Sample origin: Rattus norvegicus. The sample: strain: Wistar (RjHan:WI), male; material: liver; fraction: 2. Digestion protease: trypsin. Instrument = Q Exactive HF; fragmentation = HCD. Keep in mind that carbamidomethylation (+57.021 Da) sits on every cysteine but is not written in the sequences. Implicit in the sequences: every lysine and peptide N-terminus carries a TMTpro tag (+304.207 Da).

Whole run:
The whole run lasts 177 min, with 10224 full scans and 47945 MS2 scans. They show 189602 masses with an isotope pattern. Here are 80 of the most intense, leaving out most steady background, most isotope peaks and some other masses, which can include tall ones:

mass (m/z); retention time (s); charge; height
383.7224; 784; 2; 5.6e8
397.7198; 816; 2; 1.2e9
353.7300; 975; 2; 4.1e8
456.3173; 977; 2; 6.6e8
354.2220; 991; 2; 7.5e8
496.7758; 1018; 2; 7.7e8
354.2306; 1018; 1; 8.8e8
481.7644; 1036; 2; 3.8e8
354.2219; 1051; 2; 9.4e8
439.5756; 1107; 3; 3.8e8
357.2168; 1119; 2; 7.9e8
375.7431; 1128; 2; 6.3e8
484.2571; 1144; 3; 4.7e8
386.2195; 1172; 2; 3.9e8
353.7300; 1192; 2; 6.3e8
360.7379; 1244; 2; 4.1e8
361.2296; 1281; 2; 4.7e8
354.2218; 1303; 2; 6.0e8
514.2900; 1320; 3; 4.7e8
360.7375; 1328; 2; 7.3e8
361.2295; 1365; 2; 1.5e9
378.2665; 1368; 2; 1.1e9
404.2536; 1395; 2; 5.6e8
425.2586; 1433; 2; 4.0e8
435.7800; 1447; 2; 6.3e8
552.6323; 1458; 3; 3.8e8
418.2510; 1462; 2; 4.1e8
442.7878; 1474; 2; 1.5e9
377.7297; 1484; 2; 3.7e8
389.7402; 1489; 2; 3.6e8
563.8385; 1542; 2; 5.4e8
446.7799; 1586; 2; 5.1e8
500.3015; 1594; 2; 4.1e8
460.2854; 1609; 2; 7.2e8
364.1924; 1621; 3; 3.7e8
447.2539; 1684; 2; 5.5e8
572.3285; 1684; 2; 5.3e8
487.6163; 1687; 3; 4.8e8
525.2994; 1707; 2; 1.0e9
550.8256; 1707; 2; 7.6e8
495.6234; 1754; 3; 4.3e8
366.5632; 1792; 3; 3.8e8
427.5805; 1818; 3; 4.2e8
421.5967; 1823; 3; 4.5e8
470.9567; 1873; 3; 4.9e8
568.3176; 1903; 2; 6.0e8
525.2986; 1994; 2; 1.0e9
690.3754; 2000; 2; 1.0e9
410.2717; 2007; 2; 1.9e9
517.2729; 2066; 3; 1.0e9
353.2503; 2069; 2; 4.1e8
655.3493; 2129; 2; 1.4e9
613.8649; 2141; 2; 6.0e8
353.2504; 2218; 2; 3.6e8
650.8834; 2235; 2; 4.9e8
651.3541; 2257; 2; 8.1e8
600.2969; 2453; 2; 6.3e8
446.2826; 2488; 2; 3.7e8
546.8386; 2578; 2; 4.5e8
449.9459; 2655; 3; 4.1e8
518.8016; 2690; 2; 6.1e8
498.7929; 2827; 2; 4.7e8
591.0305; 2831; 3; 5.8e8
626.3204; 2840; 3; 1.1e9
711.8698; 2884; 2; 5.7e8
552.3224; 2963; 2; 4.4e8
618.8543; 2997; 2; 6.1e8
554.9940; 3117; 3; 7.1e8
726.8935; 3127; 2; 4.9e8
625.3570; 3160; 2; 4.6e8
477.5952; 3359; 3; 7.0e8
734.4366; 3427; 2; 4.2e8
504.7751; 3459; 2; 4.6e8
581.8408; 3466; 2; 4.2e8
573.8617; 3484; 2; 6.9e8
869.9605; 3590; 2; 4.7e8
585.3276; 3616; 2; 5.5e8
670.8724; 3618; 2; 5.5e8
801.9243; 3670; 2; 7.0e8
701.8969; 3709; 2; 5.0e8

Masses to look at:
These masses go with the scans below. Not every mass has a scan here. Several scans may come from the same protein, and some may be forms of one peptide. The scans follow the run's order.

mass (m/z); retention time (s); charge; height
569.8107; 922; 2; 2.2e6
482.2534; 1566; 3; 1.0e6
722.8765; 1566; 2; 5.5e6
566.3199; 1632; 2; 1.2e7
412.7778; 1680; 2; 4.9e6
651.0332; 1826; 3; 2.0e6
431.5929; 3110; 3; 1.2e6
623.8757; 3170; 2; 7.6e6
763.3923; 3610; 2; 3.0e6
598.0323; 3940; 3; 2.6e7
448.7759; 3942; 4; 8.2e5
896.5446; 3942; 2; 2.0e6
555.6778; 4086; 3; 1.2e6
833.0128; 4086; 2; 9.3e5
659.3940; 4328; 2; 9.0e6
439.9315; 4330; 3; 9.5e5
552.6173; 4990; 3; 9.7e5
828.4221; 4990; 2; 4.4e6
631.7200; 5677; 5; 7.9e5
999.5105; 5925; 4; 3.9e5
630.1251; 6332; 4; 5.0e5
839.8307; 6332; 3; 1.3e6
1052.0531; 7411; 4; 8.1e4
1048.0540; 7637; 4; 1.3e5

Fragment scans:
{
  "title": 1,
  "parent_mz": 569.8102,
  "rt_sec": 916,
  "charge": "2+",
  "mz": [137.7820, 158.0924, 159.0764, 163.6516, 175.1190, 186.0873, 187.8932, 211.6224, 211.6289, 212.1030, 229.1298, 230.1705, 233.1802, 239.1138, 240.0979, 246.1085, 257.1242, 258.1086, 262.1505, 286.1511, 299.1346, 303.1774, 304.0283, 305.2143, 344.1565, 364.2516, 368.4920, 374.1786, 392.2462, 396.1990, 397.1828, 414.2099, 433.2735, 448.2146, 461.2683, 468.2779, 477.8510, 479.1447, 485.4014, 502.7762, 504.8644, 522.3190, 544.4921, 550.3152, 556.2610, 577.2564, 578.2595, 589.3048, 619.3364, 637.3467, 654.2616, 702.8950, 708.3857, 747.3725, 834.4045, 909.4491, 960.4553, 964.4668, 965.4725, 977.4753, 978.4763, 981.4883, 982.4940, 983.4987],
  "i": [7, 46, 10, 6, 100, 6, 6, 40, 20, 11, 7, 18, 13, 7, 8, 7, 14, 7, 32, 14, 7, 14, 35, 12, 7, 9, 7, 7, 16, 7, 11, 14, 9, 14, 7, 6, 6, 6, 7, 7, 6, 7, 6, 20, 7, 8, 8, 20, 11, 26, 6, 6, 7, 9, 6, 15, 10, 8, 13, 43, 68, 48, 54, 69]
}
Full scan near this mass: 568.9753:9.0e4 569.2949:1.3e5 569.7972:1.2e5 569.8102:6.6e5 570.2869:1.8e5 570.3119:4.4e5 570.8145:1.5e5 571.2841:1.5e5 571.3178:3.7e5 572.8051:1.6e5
Assignment: SSASAQGAR
Estimated confidence: 99%
Not ruled out: none
Identified fragments: y1 at 175.12, y1-NH3 at 158.09, b4 at 637.35, y6 at 589.30, b3 at 550.32, b1 at 392.25, y3 at 303.18, y3-NH3 at 286.15, y4-NH3 at 414.21, int. AQG at 257.12, tag ion at 305.21, b4-H2O at 619.34, a1 at 364.25, y8 at 747.37, y2-NH3 at 229.13, int. SAQG at 344.16, b2-H2O at 461.27, a3 at 522.32, b5 at 708.39, int. SAS at 246.11

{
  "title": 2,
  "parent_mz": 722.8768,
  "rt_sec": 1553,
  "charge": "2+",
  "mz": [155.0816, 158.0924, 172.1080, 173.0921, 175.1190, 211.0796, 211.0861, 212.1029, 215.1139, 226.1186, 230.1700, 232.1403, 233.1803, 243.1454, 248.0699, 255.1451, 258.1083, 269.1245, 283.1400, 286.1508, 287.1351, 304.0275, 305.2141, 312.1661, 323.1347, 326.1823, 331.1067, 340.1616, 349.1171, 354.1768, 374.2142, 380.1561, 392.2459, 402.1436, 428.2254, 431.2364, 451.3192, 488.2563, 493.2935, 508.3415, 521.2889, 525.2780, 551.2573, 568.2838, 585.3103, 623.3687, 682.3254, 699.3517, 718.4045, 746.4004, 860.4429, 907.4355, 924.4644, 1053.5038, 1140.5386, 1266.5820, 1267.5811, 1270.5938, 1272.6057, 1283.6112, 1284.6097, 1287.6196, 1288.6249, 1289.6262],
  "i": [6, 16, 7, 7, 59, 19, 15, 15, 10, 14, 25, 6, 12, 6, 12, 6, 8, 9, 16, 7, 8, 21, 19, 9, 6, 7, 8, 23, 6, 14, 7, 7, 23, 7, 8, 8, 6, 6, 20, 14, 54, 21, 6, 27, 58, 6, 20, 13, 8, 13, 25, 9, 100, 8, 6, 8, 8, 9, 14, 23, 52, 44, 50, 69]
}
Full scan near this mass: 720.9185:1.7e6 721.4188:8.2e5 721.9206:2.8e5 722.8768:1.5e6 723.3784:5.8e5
Assignment: SEPQNPGGAAGR
Estimated confidence: 99%
Not ruled out: none
Identified fragments: y10 at 924.46, y1 at 175.12, y7 at 585.31, b2 at 521.29, y7-NH3 at 568.28, b5 at 860.44, int. PQN at 340.16, b1 at 392.25, a2 at 493.29, y8-NH3 at 682.33, tag ion at 305.21, int. PGGA at 283.14, y1-NH3 at 158.09, int. NP at 212.10, int. PQ at 226.12, int. PGGAA at 354.18, y8 at 699.35, b4 at 746.40, y2-NH3 at 215.11, y10-NH3 at 907.44, int. NPG at 269.12, y5 at 431.24, y11 at 1053.50, a4 at 718.40, y4 at 374.21, y3-NH3 at 286.15, int. PG at 155.08, y6 at 488.26, int. PQNPGG at 551.26, y2 at 232.14

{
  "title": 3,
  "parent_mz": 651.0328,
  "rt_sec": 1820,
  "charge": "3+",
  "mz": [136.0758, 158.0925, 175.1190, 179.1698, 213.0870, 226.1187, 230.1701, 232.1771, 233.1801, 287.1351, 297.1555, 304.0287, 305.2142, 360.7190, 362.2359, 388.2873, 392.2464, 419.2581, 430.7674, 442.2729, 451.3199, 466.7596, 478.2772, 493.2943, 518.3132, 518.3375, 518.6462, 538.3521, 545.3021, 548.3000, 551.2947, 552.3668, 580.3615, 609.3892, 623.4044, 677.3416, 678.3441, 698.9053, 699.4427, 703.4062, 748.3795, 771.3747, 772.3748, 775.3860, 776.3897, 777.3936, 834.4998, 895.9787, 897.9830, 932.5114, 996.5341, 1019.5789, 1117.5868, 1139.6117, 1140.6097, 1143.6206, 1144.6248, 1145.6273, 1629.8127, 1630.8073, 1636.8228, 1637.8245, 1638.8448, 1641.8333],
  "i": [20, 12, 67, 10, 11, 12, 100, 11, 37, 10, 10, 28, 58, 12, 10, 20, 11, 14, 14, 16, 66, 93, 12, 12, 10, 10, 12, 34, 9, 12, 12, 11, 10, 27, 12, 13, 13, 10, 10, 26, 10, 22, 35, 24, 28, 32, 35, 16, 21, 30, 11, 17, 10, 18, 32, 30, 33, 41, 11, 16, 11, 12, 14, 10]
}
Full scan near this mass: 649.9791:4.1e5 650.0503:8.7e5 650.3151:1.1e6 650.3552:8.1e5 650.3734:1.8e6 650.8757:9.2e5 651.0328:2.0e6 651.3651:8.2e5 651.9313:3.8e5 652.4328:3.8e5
Assignment: STARPN[Deamidated]GQPQASK
Estimated confidence: 98%
Not ruled out: none
Identified fragments: b6²⁺ at 466.76, y1 at 451.32, tag ion at 305.21, y5 at 834.50, y2 at 538.35, b6 at 932.51, y3 at 609.39, b4-NH3 at 703.41, y7 at 1019.58, b4²⁺ at 360.72, b2 at 493.29, b1 at 392.25, int. QAS at 287.14, b8 at 1117.59, int. PQA at 297.16

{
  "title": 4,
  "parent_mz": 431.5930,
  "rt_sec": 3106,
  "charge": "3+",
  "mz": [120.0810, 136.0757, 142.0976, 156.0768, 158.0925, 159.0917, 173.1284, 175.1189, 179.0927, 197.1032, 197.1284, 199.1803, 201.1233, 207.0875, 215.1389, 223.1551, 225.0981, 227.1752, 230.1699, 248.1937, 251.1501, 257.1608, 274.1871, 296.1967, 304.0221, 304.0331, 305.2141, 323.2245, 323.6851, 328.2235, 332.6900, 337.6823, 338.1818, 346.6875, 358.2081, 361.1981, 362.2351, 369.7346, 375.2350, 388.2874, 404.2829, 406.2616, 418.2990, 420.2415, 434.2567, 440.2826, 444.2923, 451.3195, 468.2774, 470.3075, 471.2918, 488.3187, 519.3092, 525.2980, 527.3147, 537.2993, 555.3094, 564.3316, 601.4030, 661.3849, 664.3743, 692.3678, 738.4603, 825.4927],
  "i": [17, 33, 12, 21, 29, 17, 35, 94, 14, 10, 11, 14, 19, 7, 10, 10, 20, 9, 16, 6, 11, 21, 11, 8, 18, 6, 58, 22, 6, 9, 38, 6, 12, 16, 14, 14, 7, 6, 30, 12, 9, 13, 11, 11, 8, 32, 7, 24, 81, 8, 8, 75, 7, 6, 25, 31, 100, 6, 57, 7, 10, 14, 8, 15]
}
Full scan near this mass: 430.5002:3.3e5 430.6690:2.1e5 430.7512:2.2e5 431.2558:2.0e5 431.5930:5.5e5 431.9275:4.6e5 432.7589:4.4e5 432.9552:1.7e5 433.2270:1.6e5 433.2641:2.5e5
Assignment: YSHLLTVR
Estimated confidence: 99%
Not ruled out: none
Identified fragments: b2 at 555.31, y1 at 175.12, b1 at 468.28, y4 at 488.32, tag ion at 305.21, y5 at 601.40, int. TV-CO at 173.13, imm(Y) at 136.08, a1 at 440.28, b2-H2O at 537.30, y3 at 375.24, y1-NH3 at 158.09, a2 at 527.31, y2-NH3 at 257.16, int. SH at 225.10, int. TV at 201.12, b3²⁺ at 346.69, y7 at 825.49, b3 at 692.37, int. LL-CO at 199.18, y3-NH3 at 358.21, int. SHL at 338.18, int. LT-H2O at 197.13, y2 at 274.19, int. HL at 251.15, int. SH-CO at 197.10, a3 at 664.37, int. LT at 215.14, int. HL-CO at 223.16, int. LLT at 328.22, int. LL at 227.18, y4-H2O at 470.31, y4-NH3 at 471.29, y6 at 738.46, int. SH-H2O at 207.09, y6²⁺ at 369.73, b3-H2O²⁺ at 337.68

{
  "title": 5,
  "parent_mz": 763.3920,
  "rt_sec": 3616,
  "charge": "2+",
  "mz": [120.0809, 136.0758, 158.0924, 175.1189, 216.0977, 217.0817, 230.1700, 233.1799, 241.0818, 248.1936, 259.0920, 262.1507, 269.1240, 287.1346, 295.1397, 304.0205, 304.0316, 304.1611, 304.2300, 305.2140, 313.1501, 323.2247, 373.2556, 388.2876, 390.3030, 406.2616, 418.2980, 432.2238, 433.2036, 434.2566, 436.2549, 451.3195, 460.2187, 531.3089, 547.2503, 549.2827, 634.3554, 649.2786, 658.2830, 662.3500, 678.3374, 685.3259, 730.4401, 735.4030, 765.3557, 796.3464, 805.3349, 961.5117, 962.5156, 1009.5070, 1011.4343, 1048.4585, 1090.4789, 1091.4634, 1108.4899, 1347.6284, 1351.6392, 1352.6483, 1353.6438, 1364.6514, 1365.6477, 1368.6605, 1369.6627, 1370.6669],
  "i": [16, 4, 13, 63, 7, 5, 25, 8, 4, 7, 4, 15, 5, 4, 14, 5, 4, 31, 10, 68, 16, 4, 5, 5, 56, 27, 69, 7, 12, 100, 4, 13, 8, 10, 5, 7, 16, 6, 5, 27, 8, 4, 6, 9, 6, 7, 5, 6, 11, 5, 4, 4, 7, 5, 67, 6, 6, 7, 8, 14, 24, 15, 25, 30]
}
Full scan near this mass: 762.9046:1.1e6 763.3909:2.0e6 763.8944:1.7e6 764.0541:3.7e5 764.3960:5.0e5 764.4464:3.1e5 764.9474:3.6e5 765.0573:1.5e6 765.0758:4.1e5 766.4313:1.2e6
Assignment: IPSQFSEEER
Estimated confidence: 99%
Not ruled out: none
Identified fragments: b1 at 418.30, tag ion at 305.21, y9 at 1108.49, y1 at 175.12, a1 at 390.30, y2 at 304.16, imm(F) at 120.08, int. PSQ at 313.15, int. PSQ-H2O at 295.14, y1-NH3 at 158.09, y3 at 433.20, int. PSQF at 460.22, y9-H2O at 1090.48, y6 at 796.35, b4 at 730.44, y5 at 649.28, y9-NH3 at 1091.46, int. PSQFS at 547.25, y8 at 1011.43, y2-NH3 at 287.13

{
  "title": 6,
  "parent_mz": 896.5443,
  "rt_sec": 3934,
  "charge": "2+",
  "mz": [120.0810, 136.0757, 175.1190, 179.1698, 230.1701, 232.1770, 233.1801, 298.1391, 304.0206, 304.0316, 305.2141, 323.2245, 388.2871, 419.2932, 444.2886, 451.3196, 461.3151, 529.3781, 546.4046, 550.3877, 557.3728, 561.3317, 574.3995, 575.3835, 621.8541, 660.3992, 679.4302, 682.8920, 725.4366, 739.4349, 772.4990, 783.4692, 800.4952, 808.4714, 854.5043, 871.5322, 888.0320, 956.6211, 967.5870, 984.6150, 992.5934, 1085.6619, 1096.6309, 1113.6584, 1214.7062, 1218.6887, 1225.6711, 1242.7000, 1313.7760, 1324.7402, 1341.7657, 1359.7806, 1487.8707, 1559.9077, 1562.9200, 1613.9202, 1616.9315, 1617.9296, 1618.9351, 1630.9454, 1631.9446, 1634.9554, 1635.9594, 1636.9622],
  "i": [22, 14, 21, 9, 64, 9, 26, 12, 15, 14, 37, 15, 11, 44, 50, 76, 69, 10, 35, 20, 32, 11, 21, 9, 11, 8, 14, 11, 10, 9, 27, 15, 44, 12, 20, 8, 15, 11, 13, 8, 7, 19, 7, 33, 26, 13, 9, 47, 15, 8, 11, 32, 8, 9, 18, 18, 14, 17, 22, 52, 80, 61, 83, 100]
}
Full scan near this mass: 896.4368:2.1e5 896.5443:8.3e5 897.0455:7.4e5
Assignment: RLPEAIEEVK
Estimated confidence: 99%
Not ruled out: none
Identified fragments: y1 at 451.32, b1 at 461.32, b8 at 1242.70, b4 at 800.50, tag ion at 305.21, a2 at 546.40, b7 at 1113.66, b2-NH3 at 557.37, a4 at 772.50, a8 at 1214.71, b2 at 574.40, y2 at 550.39, b5-NH3 at 854.50, a7 at 1085.66, a9 at 1313.78, b4-NH3 at 783.47, prec-NH3²⁺ at 888.03, y3 at 679.43, b6-NH3 at 967.59, y8 at 1218.69, y4 at 808.47, int. PEA at 298.14, b9 at 1341.77, a6 at 956.62, b8²⁺ at 621.85, b8-NH3 at 1225.67, b5 at 871.53, b9-NH3 at 1324.74, b6 at 984.62, y6 at 992.59, b7-NH3 at 1096.63

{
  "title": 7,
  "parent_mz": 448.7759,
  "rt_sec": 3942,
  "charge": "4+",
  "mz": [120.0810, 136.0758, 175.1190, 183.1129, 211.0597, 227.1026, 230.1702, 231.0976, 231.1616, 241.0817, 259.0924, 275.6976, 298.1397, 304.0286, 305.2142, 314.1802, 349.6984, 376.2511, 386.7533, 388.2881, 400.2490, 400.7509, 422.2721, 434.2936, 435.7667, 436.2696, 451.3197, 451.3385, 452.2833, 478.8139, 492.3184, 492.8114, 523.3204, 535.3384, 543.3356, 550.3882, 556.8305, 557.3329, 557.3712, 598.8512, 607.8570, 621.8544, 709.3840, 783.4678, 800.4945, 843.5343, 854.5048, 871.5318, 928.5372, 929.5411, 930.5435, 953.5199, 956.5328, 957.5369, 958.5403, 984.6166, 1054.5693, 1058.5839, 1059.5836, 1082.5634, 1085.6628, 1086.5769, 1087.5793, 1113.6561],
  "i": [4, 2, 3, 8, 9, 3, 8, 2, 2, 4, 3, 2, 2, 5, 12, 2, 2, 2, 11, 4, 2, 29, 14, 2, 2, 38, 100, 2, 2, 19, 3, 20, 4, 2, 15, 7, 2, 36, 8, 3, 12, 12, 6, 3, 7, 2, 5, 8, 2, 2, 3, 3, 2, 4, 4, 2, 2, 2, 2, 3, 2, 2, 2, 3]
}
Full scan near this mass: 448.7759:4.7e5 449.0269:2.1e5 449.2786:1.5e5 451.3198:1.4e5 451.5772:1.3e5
The same neutral mass as scan 6, in a different charge state and at about the same time. The peaks in common include that scan's b4, b5, b6, b7, b8²⁺, y1 and y2.
Assignment: RLPEAIEEVK
Estimated confidence: 99%
Not ruled out: none
Identified fragments: y1 at 451.32, b5²⁺ at 436.27, b7²⁺ at 557.33, b4²⁺ at 400.75, b6²⁺ at 492.81, tag ion at 305.21, b8²⁺ at 621.85, b5 at 871.53, b2-NH3 at 557.37, y2 at 550.39, b4 at 800.49, b5-NH3 at 854.50, int. EE-H2O at 241.08, int. PE at 227.10, b7 at 1113.66, int. EE at 259.09, b4-NH3 at 783.47, int. PEA at 298.14, a7 at 1085.66, b6 at 984.62, a5 at 843.53, b1²⁺ at 231.16, y2²⁺ at 275.70, y1-NH3 at 434.29, int. EE-CO at 231.10

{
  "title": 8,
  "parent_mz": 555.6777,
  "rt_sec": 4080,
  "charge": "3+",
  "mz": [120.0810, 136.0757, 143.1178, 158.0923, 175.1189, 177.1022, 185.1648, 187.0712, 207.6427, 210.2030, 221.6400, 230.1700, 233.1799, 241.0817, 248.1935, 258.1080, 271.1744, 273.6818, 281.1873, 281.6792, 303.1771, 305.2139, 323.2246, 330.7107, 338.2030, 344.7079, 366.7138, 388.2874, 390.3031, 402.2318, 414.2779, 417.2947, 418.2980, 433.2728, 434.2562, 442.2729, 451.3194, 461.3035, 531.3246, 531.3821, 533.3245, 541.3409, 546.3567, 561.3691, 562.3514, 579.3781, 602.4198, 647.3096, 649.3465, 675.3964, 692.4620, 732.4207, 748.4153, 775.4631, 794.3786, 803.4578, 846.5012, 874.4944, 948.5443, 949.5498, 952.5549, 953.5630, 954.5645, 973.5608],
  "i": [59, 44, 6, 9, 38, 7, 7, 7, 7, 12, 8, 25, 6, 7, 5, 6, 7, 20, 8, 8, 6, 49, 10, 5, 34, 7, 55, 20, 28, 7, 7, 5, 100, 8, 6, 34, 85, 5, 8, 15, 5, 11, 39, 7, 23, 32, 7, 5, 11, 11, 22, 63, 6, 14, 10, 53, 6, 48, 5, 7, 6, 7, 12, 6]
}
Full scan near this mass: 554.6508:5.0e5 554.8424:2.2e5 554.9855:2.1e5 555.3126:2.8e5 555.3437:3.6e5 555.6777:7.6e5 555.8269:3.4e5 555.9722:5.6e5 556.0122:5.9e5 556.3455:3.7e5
Assignment: IQEGAAVLQK
Estimated confidence: 99%
Not ruled out: none
Identified fragments: b1 at 418.30, y1 at 451.32, b4 at 732.42, b5 at 803.46, tag ion at 305.21, b6 at 874.49, b2 at 546.36, y2 at 579.38, a1 at 390.30, y2-NH3 at 562.35, y3 at 692.46, a5 at 775.46, b3 at 675.40, y2-NH3²⁺ at 281.68, y2-H2O at 561.37, int. EG at 187.07, b7 at 973.56, int. QE at 258.11, a6 at 846.50

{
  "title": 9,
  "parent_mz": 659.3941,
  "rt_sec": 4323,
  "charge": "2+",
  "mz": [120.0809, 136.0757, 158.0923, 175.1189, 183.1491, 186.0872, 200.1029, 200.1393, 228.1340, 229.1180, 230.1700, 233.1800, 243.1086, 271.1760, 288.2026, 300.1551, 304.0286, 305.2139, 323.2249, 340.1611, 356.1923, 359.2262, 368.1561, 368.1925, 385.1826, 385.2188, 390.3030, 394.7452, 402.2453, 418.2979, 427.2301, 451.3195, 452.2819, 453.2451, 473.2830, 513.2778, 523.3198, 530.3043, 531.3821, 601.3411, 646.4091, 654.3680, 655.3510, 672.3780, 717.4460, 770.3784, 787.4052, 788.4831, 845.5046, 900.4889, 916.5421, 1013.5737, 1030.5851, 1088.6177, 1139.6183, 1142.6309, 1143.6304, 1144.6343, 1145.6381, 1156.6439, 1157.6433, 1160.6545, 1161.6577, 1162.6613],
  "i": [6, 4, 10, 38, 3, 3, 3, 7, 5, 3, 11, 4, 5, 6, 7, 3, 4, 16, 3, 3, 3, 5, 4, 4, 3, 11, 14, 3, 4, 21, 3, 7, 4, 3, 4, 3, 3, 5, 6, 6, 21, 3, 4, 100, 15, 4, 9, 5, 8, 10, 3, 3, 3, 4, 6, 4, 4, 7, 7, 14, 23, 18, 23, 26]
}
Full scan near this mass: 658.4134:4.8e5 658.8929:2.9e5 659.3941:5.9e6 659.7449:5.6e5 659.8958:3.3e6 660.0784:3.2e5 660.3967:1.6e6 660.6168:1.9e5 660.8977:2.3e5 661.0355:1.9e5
Assignment: LLDAAGANLR
Estimated confidence: 99%
Not ruled out: none
Identified fragments: y7 at 672.38, y1 at 175.12, b3 at 646.41, b1 at 418.30, tag ion at 305.21, b4 at 717.45, a1 at 390.30, y3-NH3 at 385.22, y9 at 900.49, y1-NH3 at 158.09, y8 at 787.41, b6 at 845.50, y2 at 288.20, int. NL-CO at 200.14, y6 at 601.34, y2-NH3 at 271.18, b2 at 531.38, b5 at 788.48, y5 at 530.30, int. GAN at 243.11, int. NL at 228.13, y7-NH3 at 655.35, y4 at 473.28, y8-NH3 at 770.38, y3 at 402.25, b7 at 916.54, int. AAG at 200.10, int. GANL at 356.19, y5-NH3 at 513.28, b8 at 1030.59, int. AN at 186.09, int. LDA at 300.16, int. LD at 229.12

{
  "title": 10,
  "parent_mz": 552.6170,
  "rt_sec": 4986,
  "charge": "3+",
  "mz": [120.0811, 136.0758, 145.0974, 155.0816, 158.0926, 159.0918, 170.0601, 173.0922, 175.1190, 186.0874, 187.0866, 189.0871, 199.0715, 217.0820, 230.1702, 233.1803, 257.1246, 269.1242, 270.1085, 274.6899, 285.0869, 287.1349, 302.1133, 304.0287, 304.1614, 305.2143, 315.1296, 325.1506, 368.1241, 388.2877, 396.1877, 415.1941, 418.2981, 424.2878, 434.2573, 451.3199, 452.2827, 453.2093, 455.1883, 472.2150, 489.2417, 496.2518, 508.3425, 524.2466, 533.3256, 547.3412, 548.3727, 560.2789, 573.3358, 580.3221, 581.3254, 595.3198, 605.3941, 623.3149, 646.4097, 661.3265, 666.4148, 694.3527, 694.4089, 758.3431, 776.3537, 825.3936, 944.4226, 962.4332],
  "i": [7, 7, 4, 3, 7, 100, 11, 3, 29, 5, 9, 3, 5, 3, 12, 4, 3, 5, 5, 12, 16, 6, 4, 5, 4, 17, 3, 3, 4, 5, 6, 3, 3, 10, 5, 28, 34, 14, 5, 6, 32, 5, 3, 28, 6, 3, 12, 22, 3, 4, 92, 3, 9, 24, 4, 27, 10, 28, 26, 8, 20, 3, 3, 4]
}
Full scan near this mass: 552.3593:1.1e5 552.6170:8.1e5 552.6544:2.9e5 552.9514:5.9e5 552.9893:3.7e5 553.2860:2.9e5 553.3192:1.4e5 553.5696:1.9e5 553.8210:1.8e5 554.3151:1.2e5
Assignment: FEIWDTAGQER
Estimated confidence: 99%
Not ruled out: none
Identified fragments: imm(W) at 159.09, b2 at 581.33, b1 at 452.28, y4 at 489.24, y1 at 175.12, y6 at 661.33, b3 at 694.41, y5 at 560.28, y7 at 776.35, tag ion at 305.21, a3 at 666.41, a1 at 424.29, y7-H2O at 758.34, y1-NH3 at 158.09, imm(F) at 120.08, y4-NH3 at 472.22, y2-NH3 at 287.13, int. GQ at 186.09, int. DT-H2O at 199.07, int. TA-CO at 145.10, int. WD at 302.11, y8 at 962.43, y2 at 304.16, int. DT-CO at 189.09, int. AGQ at 257.12, int. DT at 217.08, int. TA-H2O at 155.08, y3-NH3 at 415.19, int. TA at 173.09, int. GQE at 315.13, y8-H2O at 944.42

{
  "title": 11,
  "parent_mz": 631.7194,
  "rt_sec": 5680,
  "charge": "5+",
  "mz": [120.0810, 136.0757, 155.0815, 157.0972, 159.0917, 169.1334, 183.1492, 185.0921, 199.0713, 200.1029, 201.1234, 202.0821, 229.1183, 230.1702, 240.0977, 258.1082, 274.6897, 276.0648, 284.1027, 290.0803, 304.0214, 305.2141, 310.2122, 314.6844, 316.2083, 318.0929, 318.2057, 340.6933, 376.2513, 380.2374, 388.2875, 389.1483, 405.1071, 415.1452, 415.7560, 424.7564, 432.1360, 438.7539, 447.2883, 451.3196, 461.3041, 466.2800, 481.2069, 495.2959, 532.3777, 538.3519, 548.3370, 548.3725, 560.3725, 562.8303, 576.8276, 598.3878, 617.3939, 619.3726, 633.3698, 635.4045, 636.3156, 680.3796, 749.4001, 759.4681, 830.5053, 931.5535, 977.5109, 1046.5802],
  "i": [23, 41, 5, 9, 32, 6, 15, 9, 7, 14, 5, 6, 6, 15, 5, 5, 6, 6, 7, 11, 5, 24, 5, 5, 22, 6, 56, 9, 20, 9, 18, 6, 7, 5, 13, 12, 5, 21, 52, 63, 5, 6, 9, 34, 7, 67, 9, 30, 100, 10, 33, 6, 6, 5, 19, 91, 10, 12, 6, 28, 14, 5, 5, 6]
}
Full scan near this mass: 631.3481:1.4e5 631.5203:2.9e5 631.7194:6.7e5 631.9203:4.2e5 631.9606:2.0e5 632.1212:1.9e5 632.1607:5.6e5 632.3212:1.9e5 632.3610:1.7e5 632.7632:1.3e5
Assignment: AALAQATDCEVEQWNSDDPIPSK isolated at M+1
Estimated confidence: 90%
Not ruled out: none
Identified fragments: b3 at 560.37, y3 at 635.40, y2 at 538.35, y1 at 451.32, y3²⁺ at 318.21, b2 at 447.29, imm(W) at 159.09, b5 at 759.47, tag ion at 305.21, b1 at 376.25, b6 at 830.51, int. AQ at 200.10, int. CE at 290.08, int. PS at 185.09, int. PS-CO at 157.10, a3 at 532.38, int. DCE at 405.11, y3-H2O at 617.39, b8 at 1046.58, int. CEV at 389.15, int. DC at 276.06, int. SDD at 318.09, int. NS at 202.08, int. EV at 229.12, int. EQ at 258.11, int. NSDD at 432.14, int. EQ-H2O at 240.10, b7 at 931.55, int. EV-CO at 201.12, int. SDDP at 415.15

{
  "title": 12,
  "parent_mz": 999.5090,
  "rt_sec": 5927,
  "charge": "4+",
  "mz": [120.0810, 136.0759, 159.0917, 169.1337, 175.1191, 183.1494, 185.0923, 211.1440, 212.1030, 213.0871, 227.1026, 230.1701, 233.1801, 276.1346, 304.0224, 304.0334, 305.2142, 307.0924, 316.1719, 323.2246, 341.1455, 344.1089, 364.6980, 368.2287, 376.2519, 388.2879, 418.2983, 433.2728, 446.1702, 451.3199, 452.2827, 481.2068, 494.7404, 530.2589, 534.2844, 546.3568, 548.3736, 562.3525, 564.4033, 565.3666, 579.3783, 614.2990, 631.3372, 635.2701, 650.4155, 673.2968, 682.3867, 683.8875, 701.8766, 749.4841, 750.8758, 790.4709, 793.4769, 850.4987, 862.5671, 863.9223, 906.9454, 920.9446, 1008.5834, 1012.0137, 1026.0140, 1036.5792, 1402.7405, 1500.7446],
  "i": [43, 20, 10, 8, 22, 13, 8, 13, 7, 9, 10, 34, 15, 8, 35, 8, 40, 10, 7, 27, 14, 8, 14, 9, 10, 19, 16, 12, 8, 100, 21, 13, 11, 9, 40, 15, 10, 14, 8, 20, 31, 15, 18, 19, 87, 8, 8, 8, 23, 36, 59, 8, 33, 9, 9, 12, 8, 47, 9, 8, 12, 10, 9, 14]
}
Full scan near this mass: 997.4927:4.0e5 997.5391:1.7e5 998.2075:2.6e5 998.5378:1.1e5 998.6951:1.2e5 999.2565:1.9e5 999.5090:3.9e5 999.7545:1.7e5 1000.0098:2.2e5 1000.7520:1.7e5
Assignment: FILDGWHEM[Oxidation]DPENPLFQPSPSM[Oxidation]NNLVAQK
Estimated confidence: 90%
Not ruled out: none
Identified fragments: y1 at 451.32, y3 at 650.42, imm(F) at 120.08, tag ion at 305.21, y4 at 749.48, b4 at 793.48, y2 at 579.38, b1 at 452.28, b2 at 565.37, b10-CH4SO at 1500.74, int. PEN at 341.15, y2-NH3 at 562.35, imm(W) at 159.09, b6 at 1036.58, b5 at 850.50, a6 at 1008.58, y5 at 862.57, int. PSM[Oxidation]NNL at 673.30, int. PSM[Oxidation]N at 446.17

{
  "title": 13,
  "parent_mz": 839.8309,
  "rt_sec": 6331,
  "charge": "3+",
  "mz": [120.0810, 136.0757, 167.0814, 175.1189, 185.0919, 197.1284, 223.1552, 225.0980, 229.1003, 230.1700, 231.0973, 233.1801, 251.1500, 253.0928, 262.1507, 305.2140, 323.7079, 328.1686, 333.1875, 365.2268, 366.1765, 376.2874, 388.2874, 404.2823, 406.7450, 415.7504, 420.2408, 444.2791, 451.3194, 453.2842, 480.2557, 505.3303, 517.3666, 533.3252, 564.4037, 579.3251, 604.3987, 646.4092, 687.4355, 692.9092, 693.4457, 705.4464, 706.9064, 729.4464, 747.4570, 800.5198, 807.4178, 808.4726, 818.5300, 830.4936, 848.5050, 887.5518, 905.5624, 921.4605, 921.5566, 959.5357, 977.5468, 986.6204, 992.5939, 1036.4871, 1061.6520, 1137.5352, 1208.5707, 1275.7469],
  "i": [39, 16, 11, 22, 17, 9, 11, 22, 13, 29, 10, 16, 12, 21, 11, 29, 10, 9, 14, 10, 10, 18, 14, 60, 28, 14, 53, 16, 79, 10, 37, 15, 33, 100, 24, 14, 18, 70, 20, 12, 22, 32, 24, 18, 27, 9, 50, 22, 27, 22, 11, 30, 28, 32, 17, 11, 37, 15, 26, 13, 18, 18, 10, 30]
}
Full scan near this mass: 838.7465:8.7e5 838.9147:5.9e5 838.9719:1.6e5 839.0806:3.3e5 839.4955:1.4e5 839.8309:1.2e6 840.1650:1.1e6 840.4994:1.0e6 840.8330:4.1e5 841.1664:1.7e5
Assignment: VISTLSVGVDHLALDEIK
Estimated confidence: 99%
Not ruled out: none
Identified fragments: y1 at 451.32, b1 at 404.28, b16²⁺ at 977.55, b2 at 517.37, b4 at 705.45, b6-H2O at 887.55, b10 at 1275.75, tag ion at 305.21, b6 at 905.56, b5 at 818.53, y6 at 992.59, y2 at 564.40, b11²⁺ at 706.91, y3 at 693.45, y4 at 808.47, b4-H2O at 687.44, b8 at 1061.65, a1 at 376.29, b3 at 604.40, y5 at 921.56, b7-H2O at 986.62, int. DHL at 366.18, b5-H2O at 800.52

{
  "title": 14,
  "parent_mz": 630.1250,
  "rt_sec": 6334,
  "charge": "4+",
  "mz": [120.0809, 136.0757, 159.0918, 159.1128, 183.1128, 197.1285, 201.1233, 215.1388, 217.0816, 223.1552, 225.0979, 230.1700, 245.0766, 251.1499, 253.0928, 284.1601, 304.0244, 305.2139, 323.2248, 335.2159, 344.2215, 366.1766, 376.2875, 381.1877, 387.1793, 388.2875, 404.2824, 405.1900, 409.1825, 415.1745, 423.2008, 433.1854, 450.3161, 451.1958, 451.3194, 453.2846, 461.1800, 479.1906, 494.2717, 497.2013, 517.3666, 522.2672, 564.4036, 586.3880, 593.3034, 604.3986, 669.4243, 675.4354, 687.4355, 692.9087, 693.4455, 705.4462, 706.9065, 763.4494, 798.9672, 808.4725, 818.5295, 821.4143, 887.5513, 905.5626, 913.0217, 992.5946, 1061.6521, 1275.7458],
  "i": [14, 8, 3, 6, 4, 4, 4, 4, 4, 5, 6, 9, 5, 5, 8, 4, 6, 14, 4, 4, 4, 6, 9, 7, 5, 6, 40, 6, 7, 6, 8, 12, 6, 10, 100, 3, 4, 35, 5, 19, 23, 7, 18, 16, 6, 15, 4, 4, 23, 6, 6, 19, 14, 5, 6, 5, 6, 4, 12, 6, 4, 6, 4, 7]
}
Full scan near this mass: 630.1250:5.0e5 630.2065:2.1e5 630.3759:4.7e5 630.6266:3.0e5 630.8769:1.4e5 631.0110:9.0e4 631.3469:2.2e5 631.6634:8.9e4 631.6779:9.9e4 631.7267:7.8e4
Same neutral mass as scan 13, in a different charge state and at about the same time. The peaks in common include that scan's b8, b10, b11²⁺, y1, y2, y3, y4 and y6.
Assignment: VISTLSVGVDHLALDEIK
Estimated confidence: 99%
Not ruled out: none
Identified fragments: y1 at 451.32, b1 at 404.28, b4-H2O at 687.44, b2 at 517.37, b4 at 705.45, y2 at 564.40, b3-H2O at 586.39, b3 at 604.40, tag ion at 305.21, b11²⁺ at 706.91, b6-H2O at 887.55, a1 at 376.29, int. DH at 253.09, b10 at 1275.75, int. GVDH at 409.18, b6 at 905.56, b5 at 818.53, y3 at 693.45, int. DH-CO at 225.10, int. DHL at 366.18, y6 at 992.59, b13²⁺ at 798.97, y4 at 808.47, b12²⁺ at 763.45, int. DE at 245.08, int. HL at 251.15, int. HL-CO at 223.16, int. IS at 201.12, int. TL-H2O at 197.13, b8 at 1061.65, int. TL at 215.14, b15²⁺ at 913.02, y3-H2O at 675.44, int. DE-CO at 217.08, int. IS-H2O at 183.11

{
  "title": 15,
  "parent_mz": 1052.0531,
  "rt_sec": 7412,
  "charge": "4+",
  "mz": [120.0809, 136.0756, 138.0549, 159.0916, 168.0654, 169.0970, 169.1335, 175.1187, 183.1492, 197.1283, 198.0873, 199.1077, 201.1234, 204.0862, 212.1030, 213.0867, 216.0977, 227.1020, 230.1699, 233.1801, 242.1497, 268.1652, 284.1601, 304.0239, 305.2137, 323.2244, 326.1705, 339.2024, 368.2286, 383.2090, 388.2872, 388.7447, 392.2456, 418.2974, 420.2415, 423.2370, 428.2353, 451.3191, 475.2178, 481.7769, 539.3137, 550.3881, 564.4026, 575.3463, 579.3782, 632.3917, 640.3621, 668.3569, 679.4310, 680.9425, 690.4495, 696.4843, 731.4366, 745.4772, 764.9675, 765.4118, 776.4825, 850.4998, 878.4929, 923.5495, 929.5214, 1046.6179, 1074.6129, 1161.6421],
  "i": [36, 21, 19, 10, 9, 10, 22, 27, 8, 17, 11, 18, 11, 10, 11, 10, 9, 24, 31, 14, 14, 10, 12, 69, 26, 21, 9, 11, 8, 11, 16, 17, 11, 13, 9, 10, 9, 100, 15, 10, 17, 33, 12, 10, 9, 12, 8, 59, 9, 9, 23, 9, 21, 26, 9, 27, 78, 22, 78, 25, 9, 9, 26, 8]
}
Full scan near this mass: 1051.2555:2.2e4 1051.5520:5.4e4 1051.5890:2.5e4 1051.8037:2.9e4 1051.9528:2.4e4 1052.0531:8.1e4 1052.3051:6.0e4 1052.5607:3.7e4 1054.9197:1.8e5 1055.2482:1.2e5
Assignment: SFEPLPVSPSDDQAM[Oxidation]GYQLLQQTIQSVFPEVK isolated at M+2
Estimated confidence: 90%
Not ruled out: none
Identified fragments: y1 at 451.32, b5 at 878.49, y4 at 776.48, b3 at 668.36, imm(F) at 120.08, y2 at 550.39, b4 at 765.41, tag ion at 305.21, b7 at 1074.61, y5 at 923.55, int. EP at 227.10, int. PV-CO at 169.13, a5 at 850.50, imm(Y) at 136.08, int. EP-CO at 199.11, int. PV at 197.13, y4²⁺ at 388.74, b2 at 539.31, int. QL at 242.15, int. PVS at 284.16, int. QS-H2O at 198.09, b1 at 392.25, int. PEV at 326.17, int. QS at 216.10, a7 at 1046.62, y3 at 679.43, b8 at 1161.64, a3 at 640.36

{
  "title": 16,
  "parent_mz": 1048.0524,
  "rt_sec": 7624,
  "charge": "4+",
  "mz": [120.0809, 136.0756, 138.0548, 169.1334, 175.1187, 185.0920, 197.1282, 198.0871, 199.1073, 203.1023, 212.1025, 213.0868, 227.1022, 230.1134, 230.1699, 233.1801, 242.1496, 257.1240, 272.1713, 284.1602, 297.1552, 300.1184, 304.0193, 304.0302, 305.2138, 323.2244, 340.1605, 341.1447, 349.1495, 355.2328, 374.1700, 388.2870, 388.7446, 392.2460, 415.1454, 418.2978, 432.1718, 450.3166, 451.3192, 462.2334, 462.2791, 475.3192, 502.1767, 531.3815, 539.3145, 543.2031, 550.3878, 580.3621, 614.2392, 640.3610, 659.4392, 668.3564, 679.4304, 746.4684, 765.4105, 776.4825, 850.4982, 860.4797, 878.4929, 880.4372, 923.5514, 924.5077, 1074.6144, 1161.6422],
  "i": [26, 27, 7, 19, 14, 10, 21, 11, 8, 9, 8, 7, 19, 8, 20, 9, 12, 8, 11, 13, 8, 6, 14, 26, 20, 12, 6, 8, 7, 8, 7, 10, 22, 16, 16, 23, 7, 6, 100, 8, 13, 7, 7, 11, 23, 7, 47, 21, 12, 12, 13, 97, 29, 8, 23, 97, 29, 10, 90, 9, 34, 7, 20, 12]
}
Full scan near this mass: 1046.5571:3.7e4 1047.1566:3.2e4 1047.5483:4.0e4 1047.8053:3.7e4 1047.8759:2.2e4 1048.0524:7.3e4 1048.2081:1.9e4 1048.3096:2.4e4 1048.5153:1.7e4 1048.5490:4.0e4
Assignment: SFEPLPVSPSDDQAMGYQLLQQTIQSVFPEVK isolated at M+2
Estimated confidence: 80%
Not ruled out: none
Identified fragments: y1 at 451.32, y4 at 776.48, b3 at 668.36, b5 at 878.49, y2 at 550.39, y5 at 923.55, a5 at 850.50, y3 at 679.43, imm(Y) at 136.08, imm(F) at 120.08, b2 at 539.31, b4 at 765.41, y4²⁺ at 388.74, int. PV at 197.13, tag ion at 305.21, b7 at 1074.61, int. EP at 227.10, int. PV-CO at 169.13, int. PSDD at 415.15, b1 at 392.25, int. PVS at 284.16, y5²⁺ at 462.28, b8 at 1161.64, int. PSDDQA at 614.24, a3 at 640.36, int. QL at 242.15, int. SP at 185.09, b5-H2O at 860.48, int. EP-CO at 199.11, int. QT-H2O at 212.10, int. QQ at 257.12, int. QT at 230.11, int. QLL at 355.23, int. GYQL at 462.23, int. GYQ at 349.15, int. PSDDQ at 543.20, int. FEP at 374.17, int. PSD at 300.12

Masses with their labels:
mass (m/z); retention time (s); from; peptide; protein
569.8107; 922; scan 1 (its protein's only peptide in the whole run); SSASAQGAR; Mfsd4b2 (rests on one peptide)
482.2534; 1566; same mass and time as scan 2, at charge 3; SEPQNPGGAAGR; Rab5b
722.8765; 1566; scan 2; SEPQNPGGAAGR; Rab5b
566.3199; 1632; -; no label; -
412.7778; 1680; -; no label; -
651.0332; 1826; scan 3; STARPN[Deamidated]GQPQASK; Rab5b
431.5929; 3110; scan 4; YSHLLTVR; Pm20d1
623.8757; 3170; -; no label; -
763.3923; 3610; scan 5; IPSQFSEEER; Pm20d1
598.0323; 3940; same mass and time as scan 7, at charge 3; RLPEAIEEVK; Grhpr
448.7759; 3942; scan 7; RLPEAIEEVK; Grhpr
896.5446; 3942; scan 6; RLPEAIEEVK; Grhpr
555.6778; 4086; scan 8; IQEGAAVLQK; Arf4
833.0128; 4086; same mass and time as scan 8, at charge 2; IQEGAAVLQK; Arf4
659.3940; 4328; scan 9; LLDAAGANLR; Grhpr
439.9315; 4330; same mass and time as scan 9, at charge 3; LLDAAGANLR; Grhpr
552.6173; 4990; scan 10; FEIWDTAGQER; Rab5b
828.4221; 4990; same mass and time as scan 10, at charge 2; FEIWDTAGQER; Rab5b
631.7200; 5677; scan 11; AALAQATDCEVEQWNSDDPIPSK isolated at M+1; a variant or close relative of Grhpr
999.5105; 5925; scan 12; FILDGWHEM[Oxidation]DPENPLFQPSPSM[Oxidation]NNLVAQK; Hadh
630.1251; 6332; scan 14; VISTLSVGVDHLALDEIK; Grhpr
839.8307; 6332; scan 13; VISTLSVGVDHLALDEIK; Grhpr
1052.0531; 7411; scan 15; SFEPLPVSPSDDQAM[Oxidation]GYQLLQQTIQSVFPEVK isolated at M+2; Pm20d1
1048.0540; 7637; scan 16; SFEPLPVSPSDDQAMGYQLLQQTIQSVFPEVK isolated at M+2 (uncertain); Pm20d1, if the peptide is right

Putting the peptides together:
- Scans 2, 3 and 10: 3 peptides of small monomeric GTPase (Rab5b, F7F3T1). These scans cover residues 5-17, 71-81 and 184-195 of its 215 residues.
- Scans 4, 5 and 15: 3 peptides of N-fatty-acyl-amino acid synthase/hydrolase PM20D1 (Pm20d1, A6IC31). These scans cover residues 39-48, 104-111 and 394-425 of its 503 residues. Scan 16 may belong here too.
- Scans 6, 7, 9, 11, 13 and 14: 4 peptides of Glyoxylate reductase/hydroxypyruvate reductase (Grhpr, A0A8J8XIM5) or of its close relatives.